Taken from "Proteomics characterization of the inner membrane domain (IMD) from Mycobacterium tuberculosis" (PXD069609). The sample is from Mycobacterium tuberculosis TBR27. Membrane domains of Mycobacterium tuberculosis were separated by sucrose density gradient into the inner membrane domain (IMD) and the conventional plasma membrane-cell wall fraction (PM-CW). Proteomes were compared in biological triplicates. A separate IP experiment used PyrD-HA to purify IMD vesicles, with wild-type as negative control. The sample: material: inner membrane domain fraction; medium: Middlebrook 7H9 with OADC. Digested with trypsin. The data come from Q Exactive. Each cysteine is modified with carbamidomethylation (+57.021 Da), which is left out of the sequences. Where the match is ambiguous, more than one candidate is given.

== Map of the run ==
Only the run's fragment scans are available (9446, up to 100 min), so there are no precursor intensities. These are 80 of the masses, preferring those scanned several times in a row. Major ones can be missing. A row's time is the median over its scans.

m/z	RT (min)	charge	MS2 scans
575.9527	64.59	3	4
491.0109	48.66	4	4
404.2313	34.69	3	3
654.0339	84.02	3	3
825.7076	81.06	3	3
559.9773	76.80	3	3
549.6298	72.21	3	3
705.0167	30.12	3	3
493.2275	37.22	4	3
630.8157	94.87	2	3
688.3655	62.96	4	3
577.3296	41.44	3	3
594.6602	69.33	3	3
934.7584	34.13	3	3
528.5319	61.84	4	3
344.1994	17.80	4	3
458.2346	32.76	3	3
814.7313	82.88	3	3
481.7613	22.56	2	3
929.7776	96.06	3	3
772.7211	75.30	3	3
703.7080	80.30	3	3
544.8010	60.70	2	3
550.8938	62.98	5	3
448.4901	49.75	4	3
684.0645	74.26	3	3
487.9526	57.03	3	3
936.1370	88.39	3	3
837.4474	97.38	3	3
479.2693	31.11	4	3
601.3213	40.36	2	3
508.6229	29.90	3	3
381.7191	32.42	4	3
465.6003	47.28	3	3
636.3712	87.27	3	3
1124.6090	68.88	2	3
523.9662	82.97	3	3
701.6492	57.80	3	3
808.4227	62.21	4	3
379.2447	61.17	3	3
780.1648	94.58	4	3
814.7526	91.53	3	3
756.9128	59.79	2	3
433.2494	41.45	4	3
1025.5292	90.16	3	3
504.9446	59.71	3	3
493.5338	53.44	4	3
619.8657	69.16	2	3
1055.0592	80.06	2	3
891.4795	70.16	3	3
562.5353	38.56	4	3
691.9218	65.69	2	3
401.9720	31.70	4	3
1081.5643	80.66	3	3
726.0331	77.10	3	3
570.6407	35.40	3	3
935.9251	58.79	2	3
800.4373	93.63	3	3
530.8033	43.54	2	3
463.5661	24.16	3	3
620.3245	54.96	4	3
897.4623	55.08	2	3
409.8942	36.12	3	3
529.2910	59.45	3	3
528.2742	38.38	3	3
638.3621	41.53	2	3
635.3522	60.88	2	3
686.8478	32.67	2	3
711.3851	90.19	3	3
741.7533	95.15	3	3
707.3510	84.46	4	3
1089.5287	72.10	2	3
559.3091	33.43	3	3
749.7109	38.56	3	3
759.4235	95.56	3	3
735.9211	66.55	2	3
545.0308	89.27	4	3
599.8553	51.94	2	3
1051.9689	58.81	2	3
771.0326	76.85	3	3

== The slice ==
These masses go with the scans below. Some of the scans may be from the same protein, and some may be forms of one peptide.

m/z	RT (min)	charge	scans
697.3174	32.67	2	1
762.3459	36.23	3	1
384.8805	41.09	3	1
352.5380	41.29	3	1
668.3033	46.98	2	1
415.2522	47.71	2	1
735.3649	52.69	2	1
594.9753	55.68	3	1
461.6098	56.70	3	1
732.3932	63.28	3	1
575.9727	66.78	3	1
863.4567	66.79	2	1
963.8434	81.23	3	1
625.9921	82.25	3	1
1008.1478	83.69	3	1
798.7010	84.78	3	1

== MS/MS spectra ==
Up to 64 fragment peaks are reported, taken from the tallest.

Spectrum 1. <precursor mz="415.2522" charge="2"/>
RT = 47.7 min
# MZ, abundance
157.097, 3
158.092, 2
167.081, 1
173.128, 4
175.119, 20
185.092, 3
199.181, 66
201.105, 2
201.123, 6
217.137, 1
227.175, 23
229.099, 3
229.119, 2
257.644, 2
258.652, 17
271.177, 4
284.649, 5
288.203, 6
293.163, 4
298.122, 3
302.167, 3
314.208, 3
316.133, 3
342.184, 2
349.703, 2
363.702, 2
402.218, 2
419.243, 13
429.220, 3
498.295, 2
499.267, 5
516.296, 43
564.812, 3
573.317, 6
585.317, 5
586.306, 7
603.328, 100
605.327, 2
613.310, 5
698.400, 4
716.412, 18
Rank 1: LLSPMLR (confidence 99%)
Source protein: Dehydrogenase/reductase (CAB90_00340, A0A2I7W350)
Assignments:
mz,ion
603.328,y5
199.181,a2
516.296,y4
227.175,b2
175.119,y1
716.412,y6
258.652,y4++
419.243,y3
586.306,y5-NH3
288.203,y2
201.123,LS internal
499.267,y4-NH3
585.317,y5-H2O
698.400,y6-H2O
173.128,LS-CO internal
293.163,y5-H2O++
271.177,y2-NH3
229.099,PM internal
302.167,y5++
298.122,SPM-H2O internal
314.208,b3
157.097,SP-CO internal
429.220,LSPM internal
185.092,SP internal
316.133,SPM internal
201.105,PM-CO internal
158.092,y1-NH3
402.218,y3-NH3
342.184,PML internal
349.703,y6-H2O++
167.081,SP-H2O internal

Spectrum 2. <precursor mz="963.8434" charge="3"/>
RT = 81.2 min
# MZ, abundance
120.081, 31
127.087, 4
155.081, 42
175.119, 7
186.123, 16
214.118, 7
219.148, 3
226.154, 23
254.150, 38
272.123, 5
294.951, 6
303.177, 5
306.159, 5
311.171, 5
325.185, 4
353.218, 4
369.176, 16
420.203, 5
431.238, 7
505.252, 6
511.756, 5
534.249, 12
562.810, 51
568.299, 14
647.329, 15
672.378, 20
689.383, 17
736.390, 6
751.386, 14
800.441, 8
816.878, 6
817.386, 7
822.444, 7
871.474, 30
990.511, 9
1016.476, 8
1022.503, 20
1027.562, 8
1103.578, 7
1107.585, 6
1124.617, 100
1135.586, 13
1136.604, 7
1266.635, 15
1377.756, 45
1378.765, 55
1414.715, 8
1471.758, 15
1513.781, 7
Rank 1: GHPNVFVVGDLMFVPGVPGVAQGAIQGAR (confidence 99%)
Source protein: Type II NADH:quinone oxidoreductase NdhA (ndhA, P95200)
Assignments:
mz,ion
1124.617,y12
1378.765,y15 isotope
562.810,y12++
1377.756,y15
155.081,PG internal
254.150,VPG internal
120.081,imm(F)
871.474,y9
1022.503,b10
672.378,y7
689.383,y15++
186.123,NV-CO internal
1266.635,b12
751.386,b7
568.299,b11++
1135.586,b11
1027.562,y11
800.441,y8
214.118,NV internal
1136.604,b11 isotope
175.119,y1
431.238,y4
505.252,b5
1107.585,y12-NH3
511.756,b10++
272.123,VGD internal
303.177,y3
311.171,PNV internal
325.185,PGVA internal
353.218,VPGV internal
127.087,PG-CO internal

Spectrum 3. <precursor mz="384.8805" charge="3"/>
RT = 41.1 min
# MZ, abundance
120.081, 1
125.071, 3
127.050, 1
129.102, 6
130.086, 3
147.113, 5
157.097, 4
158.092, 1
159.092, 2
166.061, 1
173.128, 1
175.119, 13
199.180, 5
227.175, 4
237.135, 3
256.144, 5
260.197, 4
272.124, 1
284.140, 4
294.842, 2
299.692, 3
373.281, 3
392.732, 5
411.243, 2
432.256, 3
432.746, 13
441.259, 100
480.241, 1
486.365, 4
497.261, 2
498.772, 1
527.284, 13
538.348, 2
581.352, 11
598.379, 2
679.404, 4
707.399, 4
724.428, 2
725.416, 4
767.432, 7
Rank 1: VGDPWGRPLR (confidence 99%)
Source protein: NINE protein (DSJ38_13505, A0ABD4PVE3)
Assignments:
mz,ion
441.259,y7++
432.746,y7-NH3++
527.284,y9++
175.119,y1
581.352,y5-NH3
767.432,y6-NH3
129.102,a2
256.144,PW-CO internal
392.732,y6++
157.097,b2
284.140,PW internal
707.399,PWGRPL internal
299.692,y5++
598.379,y5
497.261,PWGR internal
159.092,imm(W)
498.772,y8++
158.092,y1-NH3
272.124,b3

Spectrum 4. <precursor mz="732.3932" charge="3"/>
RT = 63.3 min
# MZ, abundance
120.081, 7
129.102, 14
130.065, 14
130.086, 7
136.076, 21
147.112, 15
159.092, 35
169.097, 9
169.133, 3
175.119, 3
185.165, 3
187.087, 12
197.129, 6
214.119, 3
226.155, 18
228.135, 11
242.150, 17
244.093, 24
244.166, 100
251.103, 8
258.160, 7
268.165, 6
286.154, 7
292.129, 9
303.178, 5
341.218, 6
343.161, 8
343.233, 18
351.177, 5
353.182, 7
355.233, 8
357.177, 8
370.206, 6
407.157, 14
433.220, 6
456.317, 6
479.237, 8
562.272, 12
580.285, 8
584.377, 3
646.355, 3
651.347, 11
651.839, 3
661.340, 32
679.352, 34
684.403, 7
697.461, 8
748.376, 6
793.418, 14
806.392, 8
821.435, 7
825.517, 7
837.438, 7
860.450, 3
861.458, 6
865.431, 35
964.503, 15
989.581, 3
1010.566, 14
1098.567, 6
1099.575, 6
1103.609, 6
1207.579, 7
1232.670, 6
Rank 1: AAAHGATVWVQDYQLQLVPK (confidence 99%)
Source protein: Trehalose-6-phosphate synthase (otsA, P9WN11)
Assignments:
mz,ion
244.166,y2
865.431,b9
159.092,imm(W)
679.352,b8
661.340,b8-H2O
244.093,QD internal
136.076,imm(Y)
226.155,y2-H2O
343.233,y3
242.150,QL internal
147.112,y1
964.503,b10
129.102,y1-H2O
407.157,QDY internal
562.272,b7-H2O
228.135,VQ internal
292.129,YQ internal
343.161,VQD internal
479.237,b6
355.233,LQL internal
580.285,b7
806.392,b15++
697.461,y6
130.086,y1-NH3
258.160,VW-CO internal
825.517,y7
286.154,VW internal
837.438,a9
1207.579,b12
1103.609,y9
370.206,QLQ internal
456.317,y4
197.129,VP internal
433.220,b9++
341.218,QLV internal
351.177,b4
169.133,VP-CO internal
584.377,y5
214.119,b3

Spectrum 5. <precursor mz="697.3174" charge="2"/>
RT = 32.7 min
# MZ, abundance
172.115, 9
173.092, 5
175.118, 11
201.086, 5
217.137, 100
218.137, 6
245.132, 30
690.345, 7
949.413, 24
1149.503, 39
Rank 1: MIAEGSDGTEIDR (confidence 90%)
Source protein: Type II NADH:quinone oxidoreductase NdhA (ndhA, P95200)
Assignments:
mz,ion
217.137,a2
1149.503,y11
245.132,b2
949.413,y9
175.118,y1
690.345,y6
218.137,a2 isotope
201.086,AE internal
173.092,AE-CO internal

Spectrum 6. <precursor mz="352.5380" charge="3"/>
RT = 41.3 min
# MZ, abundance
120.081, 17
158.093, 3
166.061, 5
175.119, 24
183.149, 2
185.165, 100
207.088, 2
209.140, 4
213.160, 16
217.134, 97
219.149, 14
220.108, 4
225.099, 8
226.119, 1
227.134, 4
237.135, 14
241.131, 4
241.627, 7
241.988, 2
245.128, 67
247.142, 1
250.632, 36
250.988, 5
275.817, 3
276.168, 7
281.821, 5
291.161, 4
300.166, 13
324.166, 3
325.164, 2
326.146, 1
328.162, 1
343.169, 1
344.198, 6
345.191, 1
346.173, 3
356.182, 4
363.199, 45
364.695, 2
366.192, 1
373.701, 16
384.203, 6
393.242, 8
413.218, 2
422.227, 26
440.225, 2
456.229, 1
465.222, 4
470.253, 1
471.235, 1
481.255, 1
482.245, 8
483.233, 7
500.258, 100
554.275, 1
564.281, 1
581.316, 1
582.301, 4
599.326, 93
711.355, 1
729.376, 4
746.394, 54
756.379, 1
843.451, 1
Rank 1: VLPFVHSTR (confidence 99%)
Source protein: Dehydrogenase/reductase (CAB90_00340, A0A2I7W350)
Assignments:
mz,ion
500.258,y4
185.165,a2
217.134,PF-CO internal
599.326,y5
245.128,PF internal
746.394,y6
363.199,y3
250.632,y4++
422.227,y7++
175.119,y1
120.081,imm(F)
213.160,b2
373.701,y6++
219.149,FV-CO internal
237.135,VH internal
300.166,y5++
482.245,y4-H2O
225.099,HS internal
241.627,y4-H2O++
276.168,y2
483.233,y4-NH3
384.203,FVH internal
344.198,PFV internal
281.821,y7+++
209.140,VH-CO internal
582.301,y5-NH3
291.161,y5-H2O++
324.166,VHS internal
346.173,y3-NH3
158.093,y1-NH3
364.695,y6-H2O++
325.164,VHS internal isotope
413.218,y7-H2O++
207.088,HS-H2O internal
326.146,HST internal
581.316,y5-H2O
481.255,PFVH internal
843.451,y7
247.142,FV internal
345.191,y3-H2O
471.235,FVHS internal
470.253,y8-NH3++

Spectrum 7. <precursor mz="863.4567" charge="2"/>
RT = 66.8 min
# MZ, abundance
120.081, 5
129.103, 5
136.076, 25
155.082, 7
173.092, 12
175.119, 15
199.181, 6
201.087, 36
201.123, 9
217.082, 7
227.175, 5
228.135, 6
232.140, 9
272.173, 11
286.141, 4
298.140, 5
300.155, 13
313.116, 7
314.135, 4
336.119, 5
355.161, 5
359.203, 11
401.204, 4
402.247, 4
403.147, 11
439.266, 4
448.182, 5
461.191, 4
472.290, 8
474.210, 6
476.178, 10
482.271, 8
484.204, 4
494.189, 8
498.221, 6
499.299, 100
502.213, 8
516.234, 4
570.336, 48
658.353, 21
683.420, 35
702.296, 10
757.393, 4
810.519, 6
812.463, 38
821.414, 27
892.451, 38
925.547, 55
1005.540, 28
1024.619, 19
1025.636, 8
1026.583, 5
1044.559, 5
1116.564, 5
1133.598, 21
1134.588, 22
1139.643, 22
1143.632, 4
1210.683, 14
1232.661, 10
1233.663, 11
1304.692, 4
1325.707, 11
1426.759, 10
Rank 1: AEVTDADVLELAPGLGR (confidence 99%)
Source protein: Methyltransferase/methylase (ERS007681_02550, A0A0T9XXA8)
Assignments:
mz,ion
499.299,y5
925.547,y9
570.336,y6
812.463,y8
201.087,b2
683.420,y7
1139.643,y11
1024.619,y10
175.119,y1
1210.683,y12
300.155,b3
173.092,a2
403.147,TDAD internal
1325.707,y13
1426.759,y14
702.296,b7
232.140,y2
201.123,VT internal
482.271,y5-NH3
1025.636,y10 isotope
155.082,PG internal
217.082,TD internal
498.221,b5-H2O
228.135,GLG internal
402.247,y4
286.141,ADV internal
516.234,b5
401.204,b4
Another precursor seems to contribute: DGYSAVQLAYGEISPR (2+, m/z 863.42): y2 272.173, b3 336.119, y3 359.203, y4 472.290, b5 494.189, y6 658.353, y7 821.414, y8 892.451, y9 1005.540, y10 1133.598, y11 1232.661

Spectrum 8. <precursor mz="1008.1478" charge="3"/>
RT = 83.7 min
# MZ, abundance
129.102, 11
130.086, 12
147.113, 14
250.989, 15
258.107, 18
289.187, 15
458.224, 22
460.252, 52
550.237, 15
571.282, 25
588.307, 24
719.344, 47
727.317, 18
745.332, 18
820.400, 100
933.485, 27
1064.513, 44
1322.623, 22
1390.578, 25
Rank 1: VTDAADTGLSDASADVVIGEAMLTMQGNAAK (confidence 90%)
Source protein: Methyltransferase/methylase (ERS007681_02550, A0A0T9XXA8)
Assignments:
mz,ion
820.400,y8
460.252,y5
719.344,y7
1064.513,y10
933.485,y9
571.282,y6-NH3
1390.578,b15
588.307,y6
458.224,b5
258.107,DAA internal
289.187,y3
147.113,y1
130.086,y1-NH3
129.102,y1-H2O

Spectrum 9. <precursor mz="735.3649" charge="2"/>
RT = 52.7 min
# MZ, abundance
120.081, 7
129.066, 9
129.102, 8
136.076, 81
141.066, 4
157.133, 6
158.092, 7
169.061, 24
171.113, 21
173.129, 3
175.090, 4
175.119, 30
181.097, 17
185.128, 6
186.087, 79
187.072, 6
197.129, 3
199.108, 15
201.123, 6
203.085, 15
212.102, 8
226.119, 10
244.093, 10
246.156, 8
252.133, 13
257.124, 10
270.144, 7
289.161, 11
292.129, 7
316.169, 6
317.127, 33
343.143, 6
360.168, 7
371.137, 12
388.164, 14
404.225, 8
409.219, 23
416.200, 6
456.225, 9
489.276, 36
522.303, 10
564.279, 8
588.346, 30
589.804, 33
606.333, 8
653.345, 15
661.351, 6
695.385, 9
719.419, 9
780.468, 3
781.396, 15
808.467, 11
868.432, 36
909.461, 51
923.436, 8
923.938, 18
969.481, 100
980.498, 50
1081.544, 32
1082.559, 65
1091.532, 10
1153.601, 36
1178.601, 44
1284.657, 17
Rank 1: GQMAITSQMIYAR (confidence 99%)
Source protein: Type II NADH:quinone oxidoreductase NdhA (ndhA, P95200)
Assignments:
mz,ion
969.481,y8
136.076,imm(Y)
186.087,b2
1082.559,y9
1153.601,y10
868.432,y7
317.127,b3
175.119,y1
169.061,b2-NH3
409.219,y3
203.085,MA internal
653.345,y5
781.396,y6
388.164,b4
371.137,b4-NH3
522.303,y4
246.156,y2
360.168,a4
158.092,a2
316.169,MAI internal
185.128,AI internal
157.133,AI-CO internal
175.090,MA-CO internal

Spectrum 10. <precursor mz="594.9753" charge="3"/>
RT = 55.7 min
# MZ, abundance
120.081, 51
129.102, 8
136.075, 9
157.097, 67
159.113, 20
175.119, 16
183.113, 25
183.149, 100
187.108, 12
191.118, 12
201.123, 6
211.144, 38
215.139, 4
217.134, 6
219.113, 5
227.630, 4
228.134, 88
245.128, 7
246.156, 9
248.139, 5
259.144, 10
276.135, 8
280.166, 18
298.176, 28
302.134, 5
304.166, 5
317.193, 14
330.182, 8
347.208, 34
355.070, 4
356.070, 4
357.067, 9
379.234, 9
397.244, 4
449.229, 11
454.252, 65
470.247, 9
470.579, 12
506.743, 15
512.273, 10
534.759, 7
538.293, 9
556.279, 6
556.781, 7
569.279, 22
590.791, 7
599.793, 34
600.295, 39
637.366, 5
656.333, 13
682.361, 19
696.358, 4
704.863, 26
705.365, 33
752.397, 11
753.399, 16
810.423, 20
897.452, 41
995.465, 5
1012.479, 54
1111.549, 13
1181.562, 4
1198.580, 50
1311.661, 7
Rank 1: VGAFPISVDSGALDHAAR (confidence 99%)
Source protein: Trehalose-6-phosphate synthase (otsA, P9WN11)
Assignments:
mz,ion
183.149,PI-CO internal
228.134,b3
157.097,b2
454.252,y4
1012.479,y10
120.081,imm(F)
1198.580,y12
897.452,y9
600.295,y12++ isotope
211.144,PI internal
599.793,y12++
705.365,y14++ isotope
298.176,PIS internal
704.863,y14++
183.113,IS-H2O internal
569.279,y5
810.423,y8
159.113,SV-CO internal
682.361,y6
280.166,PIS-H2O internal
753.399,y7
175.119,y1
506.743,y10++
317.193,y3
1111.549,y11
656.333,y13++
187.108,SV internal
449.229,y9++
512.273,PISVD internal
246.156,y2
276.135,y5-H2O++
129.102,a2
245.128,FP internal
590.791,y12-H2O++
1311.661,y13
556.781,y11++ isotope
217.134,FP-CO internal
556.279,y11++
201.123,IS internal
302.134,SVD internal
219.113,y4-NH3++
397.244,PISV internal
1181.562,y12-NH3
227.630,y4++

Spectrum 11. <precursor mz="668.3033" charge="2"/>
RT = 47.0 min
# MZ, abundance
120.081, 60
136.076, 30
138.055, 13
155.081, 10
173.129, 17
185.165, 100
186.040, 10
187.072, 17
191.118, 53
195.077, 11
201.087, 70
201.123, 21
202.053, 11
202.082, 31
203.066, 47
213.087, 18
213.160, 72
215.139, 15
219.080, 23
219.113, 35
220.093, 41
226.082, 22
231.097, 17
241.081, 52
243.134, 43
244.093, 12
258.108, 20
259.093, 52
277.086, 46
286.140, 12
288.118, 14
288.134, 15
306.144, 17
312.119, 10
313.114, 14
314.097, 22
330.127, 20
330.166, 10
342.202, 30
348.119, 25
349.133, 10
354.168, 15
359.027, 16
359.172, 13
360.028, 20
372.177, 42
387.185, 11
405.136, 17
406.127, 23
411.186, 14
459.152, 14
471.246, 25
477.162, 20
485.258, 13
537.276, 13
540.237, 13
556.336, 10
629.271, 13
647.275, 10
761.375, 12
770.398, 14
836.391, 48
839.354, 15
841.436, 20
Rank 1: VLEELGEAM[Oxidation]EEA (confidence 90%)
Source protein: Uncharacterized protein (A4S10_00450, A0A0E8WDK5)
Assignments:
mz,ion
185.165,a2
213.160,b2
201.087,y2-H2O
372.177,LEE internal
342.202,b3
471.246,b4
348.119,EAM[Oxidation] internal
406.127,M[Oxidation]EE internal
258.108,GEA internal
330.127,y3-H2O
841.436,b8
477.162,y4-H2O
354.168,LEE-H2O internal
770.398,b7
485.258,LEEL internal

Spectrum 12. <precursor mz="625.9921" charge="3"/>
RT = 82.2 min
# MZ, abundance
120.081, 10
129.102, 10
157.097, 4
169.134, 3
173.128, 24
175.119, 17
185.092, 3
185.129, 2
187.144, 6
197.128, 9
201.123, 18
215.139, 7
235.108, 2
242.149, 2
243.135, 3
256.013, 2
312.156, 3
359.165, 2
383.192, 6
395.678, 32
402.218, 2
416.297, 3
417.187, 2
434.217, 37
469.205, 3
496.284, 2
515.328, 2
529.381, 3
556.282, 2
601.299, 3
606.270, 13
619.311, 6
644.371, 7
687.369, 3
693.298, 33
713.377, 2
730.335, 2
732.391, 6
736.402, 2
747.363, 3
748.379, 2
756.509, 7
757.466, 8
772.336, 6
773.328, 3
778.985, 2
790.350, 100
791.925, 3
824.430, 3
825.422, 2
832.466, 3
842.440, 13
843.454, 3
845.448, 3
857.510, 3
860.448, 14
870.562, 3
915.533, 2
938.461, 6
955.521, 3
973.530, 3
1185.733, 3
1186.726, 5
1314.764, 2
Rank 1: FGATEILAGLIPSGDGMAR (confidence 99%)
Source protein: Probable enoyl-CoA hydratase EchA17 (echA17, P9WNN3)
Assignments:
mz,ion
790.350,y8
434.217,y4
693.298,y7
395.678,y8++
175.119,y1
860.448,b9
606.270,y6
842.440,b9-H2O
120.081,imm(F)
215.139,EI-CO internal
619.311,b6
772.336,y8-H2O
732.391,b7
157.097,PS-CO internal
243.135,EI internal
973.530,b10
185.092,PS internal
843.454,b9-H2O isotope
601.299,b6-H2O
773.328,y8-NH3
955.521,b10-H2O
832.466,a9
242.149,LAG internal
185.129,LA internal
417.187,y4-NH3

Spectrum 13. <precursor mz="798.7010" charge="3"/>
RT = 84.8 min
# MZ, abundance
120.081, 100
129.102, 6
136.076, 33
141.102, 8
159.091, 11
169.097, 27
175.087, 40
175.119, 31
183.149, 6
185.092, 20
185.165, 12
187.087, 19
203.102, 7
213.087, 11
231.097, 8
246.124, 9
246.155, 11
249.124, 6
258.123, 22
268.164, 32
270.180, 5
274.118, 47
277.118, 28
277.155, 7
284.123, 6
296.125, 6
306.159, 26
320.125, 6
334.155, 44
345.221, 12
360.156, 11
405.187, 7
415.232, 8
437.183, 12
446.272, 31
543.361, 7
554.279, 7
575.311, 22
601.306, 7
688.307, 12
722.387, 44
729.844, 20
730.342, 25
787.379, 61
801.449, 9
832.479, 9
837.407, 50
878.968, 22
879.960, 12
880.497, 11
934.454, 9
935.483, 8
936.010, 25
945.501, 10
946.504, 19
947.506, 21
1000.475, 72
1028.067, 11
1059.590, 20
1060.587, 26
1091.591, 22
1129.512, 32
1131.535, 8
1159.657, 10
Rank 1: FWADPAVFETTEYDFETVAR (confidence 99%)
Source protein: DNA gyrase subunit B (gyrB, P9WG45)
Assignments:
mz,ion
120.081,imm(F)
1000.475,y8
787.379,b7
837.407,y7
334.155,b2
722.387,y6
136.076,imm(Y)
268.164,PAV internal
1129.512,y9
446.272,y4
175.119,y1
277.118,FE internal
169.097,PA internal
306.159,a2
258.123,WA internal
575.311,y5
185.092,DP-CO internal
688.307,b6
345.221,y3
159.091,imm(W)
213.087,DP internal
246.155,y2
934.454,b8
415.232,PAVF internal
231.097,ET internal
141.102,PA-CO internal
203.102,TT internal
405.187,b3
249.124,FE-CO internal
284.123,ADP internal

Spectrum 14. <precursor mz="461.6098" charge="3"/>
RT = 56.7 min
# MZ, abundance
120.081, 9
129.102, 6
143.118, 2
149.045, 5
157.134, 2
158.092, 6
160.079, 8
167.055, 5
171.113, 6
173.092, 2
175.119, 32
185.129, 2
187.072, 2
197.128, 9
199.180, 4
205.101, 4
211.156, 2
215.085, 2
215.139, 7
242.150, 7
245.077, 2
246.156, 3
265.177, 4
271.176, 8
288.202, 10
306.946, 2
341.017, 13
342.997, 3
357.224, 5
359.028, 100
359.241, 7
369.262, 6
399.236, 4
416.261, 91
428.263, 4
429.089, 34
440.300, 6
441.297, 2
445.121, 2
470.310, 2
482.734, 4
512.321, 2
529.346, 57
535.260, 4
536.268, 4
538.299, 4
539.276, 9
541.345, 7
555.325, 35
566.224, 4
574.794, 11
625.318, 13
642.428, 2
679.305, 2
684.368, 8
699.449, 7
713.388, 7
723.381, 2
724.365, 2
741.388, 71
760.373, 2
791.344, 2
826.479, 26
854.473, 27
Rank 1: RVIADEGLLGALR (confidence 99%)
Source protein: Methyltransferase/methylase (ERS007681_02550, A0A0T9XXA8)
Assignments:
mz,ion
416.261,y4
741.388,b7
529.346,y5
555.325,b5
175.119,y1
854.473,b8
826.479,a8
288.202,y2
120.081,b2-NH3++
271.176,y2-NH3
684.368,b6
713.388,a7
359.241,y3
242.150,LGA internal
699.449,y7
440.300,b4
369.262,b3
158.092,y1-NH3
171.113,GL internal
538.299,b5-NH3
265.177,y5++
399.236,y4-NH3
143.118,GL-CO internal
724.365,b7-NH3
723.381,b7-H2O
185.129,IA internal
245.077,DE internal
157.134,IA-CO internal
441.297,b4 isotope
187.072,AD internal
642.428,y6
512.321,y5-NH3

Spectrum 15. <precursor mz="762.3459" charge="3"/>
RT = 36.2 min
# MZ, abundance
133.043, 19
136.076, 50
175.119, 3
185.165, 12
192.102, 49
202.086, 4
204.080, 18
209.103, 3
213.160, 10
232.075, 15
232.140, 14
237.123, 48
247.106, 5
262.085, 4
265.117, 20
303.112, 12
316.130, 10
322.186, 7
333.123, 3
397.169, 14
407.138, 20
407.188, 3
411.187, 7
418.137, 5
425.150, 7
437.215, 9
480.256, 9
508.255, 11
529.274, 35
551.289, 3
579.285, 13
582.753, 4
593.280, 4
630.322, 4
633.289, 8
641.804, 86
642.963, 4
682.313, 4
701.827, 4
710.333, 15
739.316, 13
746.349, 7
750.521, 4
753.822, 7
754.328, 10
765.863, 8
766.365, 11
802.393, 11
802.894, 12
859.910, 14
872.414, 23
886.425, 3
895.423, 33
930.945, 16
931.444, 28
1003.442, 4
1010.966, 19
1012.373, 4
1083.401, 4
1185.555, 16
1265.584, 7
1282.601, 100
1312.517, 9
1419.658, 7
Rank 1: YTCAADLAHPPTDQNTPAEGR (confidence 99%)
Source protein: Dehydrogenase/reductase (CAB90_00340, A0A2I7W350)
Assignments:
mz,ion
1282.601,y12
641.804,y12++
136.076,imm(Y)
237.123,a2
529.274,y5
895.423,y17++
931.444,y18++ isotope
872.414,y8
407.138,b3-H2O
265.117,b2
1010.966,y19++
133.043,imm(C(cam))
204.080,CA-CO internal
1185.555,y11
930.945,y18++
710.333,y13++
232.075,CA internal
232.140,y2
859.910,y16++
802.894,y15++ isotope
303.112,CAA internal
802.393,y15++
437.215,DLAH internal
633.289,y12-NH3++
425.150,b3
411.187,PPTD internal
1419.658,y13
1265.584,y12-NH3
322.186,LAH internal
247.106,b2-H2O
418.137,CAAD internal
262.085,TC internal
593.280,y11++
1003.442,b9
701.827,y13-NH3++
630.322,y6
886.425,y17-H2O++
333.123,TCA internal
209.103,AH internal
175.119,y1

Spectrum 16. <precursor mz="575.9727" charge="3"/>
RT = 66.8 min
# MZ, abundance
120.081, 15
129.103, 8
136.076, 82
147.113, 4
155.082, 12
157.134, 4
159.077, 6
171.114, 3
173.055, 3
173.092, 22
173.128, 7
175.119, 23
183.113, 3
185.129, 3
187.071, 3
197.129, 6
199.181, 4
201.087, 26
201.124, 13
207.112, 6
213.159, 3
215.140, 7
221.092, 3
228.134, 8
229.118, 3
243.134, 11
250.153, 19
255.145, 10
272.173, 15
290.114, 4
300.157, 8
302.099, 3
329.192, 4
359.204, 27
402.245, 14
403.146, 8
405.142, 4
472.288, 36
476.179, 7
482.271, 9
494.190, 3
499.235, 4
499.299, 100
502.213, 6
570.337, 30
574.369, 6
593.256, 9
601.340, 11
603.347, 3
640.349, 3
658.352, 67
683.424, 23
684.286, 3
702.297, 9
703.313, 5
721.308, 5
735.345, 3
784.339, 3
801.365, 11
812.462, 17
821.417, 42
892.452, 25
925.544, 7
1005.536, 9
The same neutral mass as scan 7, in a different charge state and at about the same time. Recurring here: that scan's b7, y1, y4, y5, y6, y7, y8 and y9.
Rank 1: AEVTDADVLELAPGLGR (confidence 99%)
Source protein: Methyltransferase/methylase (ERS007681_02550, A0A0T9XXA8)
Assignments:
mz,ion
499.299,y5
570.337,y6
201.087,b2
175.119,y1
683.424,y7
173.092,a2
250.153,y5++
812.462,y8
402.245,y4
801.365,b8
482.271,y5-NH3
702.297,b7
403.146,TDAD internal
300.157,b3
228.134,GLG internal
925.544,y9
684.286,b7-H2O
302.099,DAD internal

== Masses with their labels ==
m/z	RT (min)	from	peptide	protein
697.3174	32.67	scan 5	MIAEGSDGTEIDR	ndhA
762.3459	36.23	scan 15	YTCAADLAHPPTDQNTPAEGR	Dehydrogenase/reductase (A0A2I7W350)
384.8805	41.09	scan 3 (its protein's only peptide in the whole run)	VGDPWGRPLR	NINE protein (A0ABD4PVE3) (rests on one peptide)
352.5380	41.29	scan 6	VLPFVHSTR	Dehydrogenase/reductase (A0A2I7W350)
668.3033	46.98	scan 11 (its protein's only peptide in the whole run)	VLEELGEAM[Oxidation]EEA	Uncharacterized protein (A0A0E8WDK5) (rests on one peptide)
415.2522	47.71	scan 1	LLSPMLR	Dehydrogenase/reductase (A0A2I7W350)
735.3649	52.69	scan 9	GQMAITSQMIYAR	ndhA
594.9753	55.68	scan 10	VGAFPISVDSGALDHAAR	otsA
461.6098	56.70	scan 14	RVIADEGLLGALR	Methyltransferase/methylase (A0A0T9XXA8)
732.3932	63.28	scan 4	AAAHGATVWVQDYQLQLVPK	otsA
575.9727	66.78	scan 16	AEVTDADVLELAPGLGR	Methyltransferase/methylase (A0A0T9XXA8)
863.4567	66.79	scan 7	AEVTDADVLELAPGLGR	Methyltransferase/methylase (A0A0T9XXA8)
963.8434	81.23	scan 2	GHPNVFVVGDLMFVPGVPGVAQGAIQGAR	ndhA
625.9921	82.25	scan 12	FGATEILAGLIPSGDGMAR	echA17
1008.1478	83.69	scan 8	VTDAADTGLSDASADVVIGEAMLTMQGNAAK	Methyltransferase/methylase (A0A0T9XXA8)
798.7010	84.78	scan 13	FWADPAVFETTEYDFETVAR	gyrB

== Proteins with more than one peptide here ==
- Scans 1, 6 and 15: 3 peptides of Dehydrogenase/reductase (CAB90_00340, A0A2I7W350). These scans cover residues 154-174 and 231-246 of its 302 residues.
- Scans 2, 5 and 9: 3 peptides of Type II NADH:quinone oxidoreductase NdhA (ndhA, P95200). These scans cover residues 288-300, 314-342 and 429-441 of its 470 residues.
- Scans 4 and 10: 2 peptides of Trehalose-6-phosphate synthase (otsA, P9WN11). These scans cover residues 151-170 and 260-277 of its 500 residues.
- Scans 7, 8, 14 and 16: 3 peptides of Methyltransferase/methylase (ERS007681_02550, A0A0T9XXA8). These scans cover residues 51-67, 105-135 and 218-230 of its 273 residues.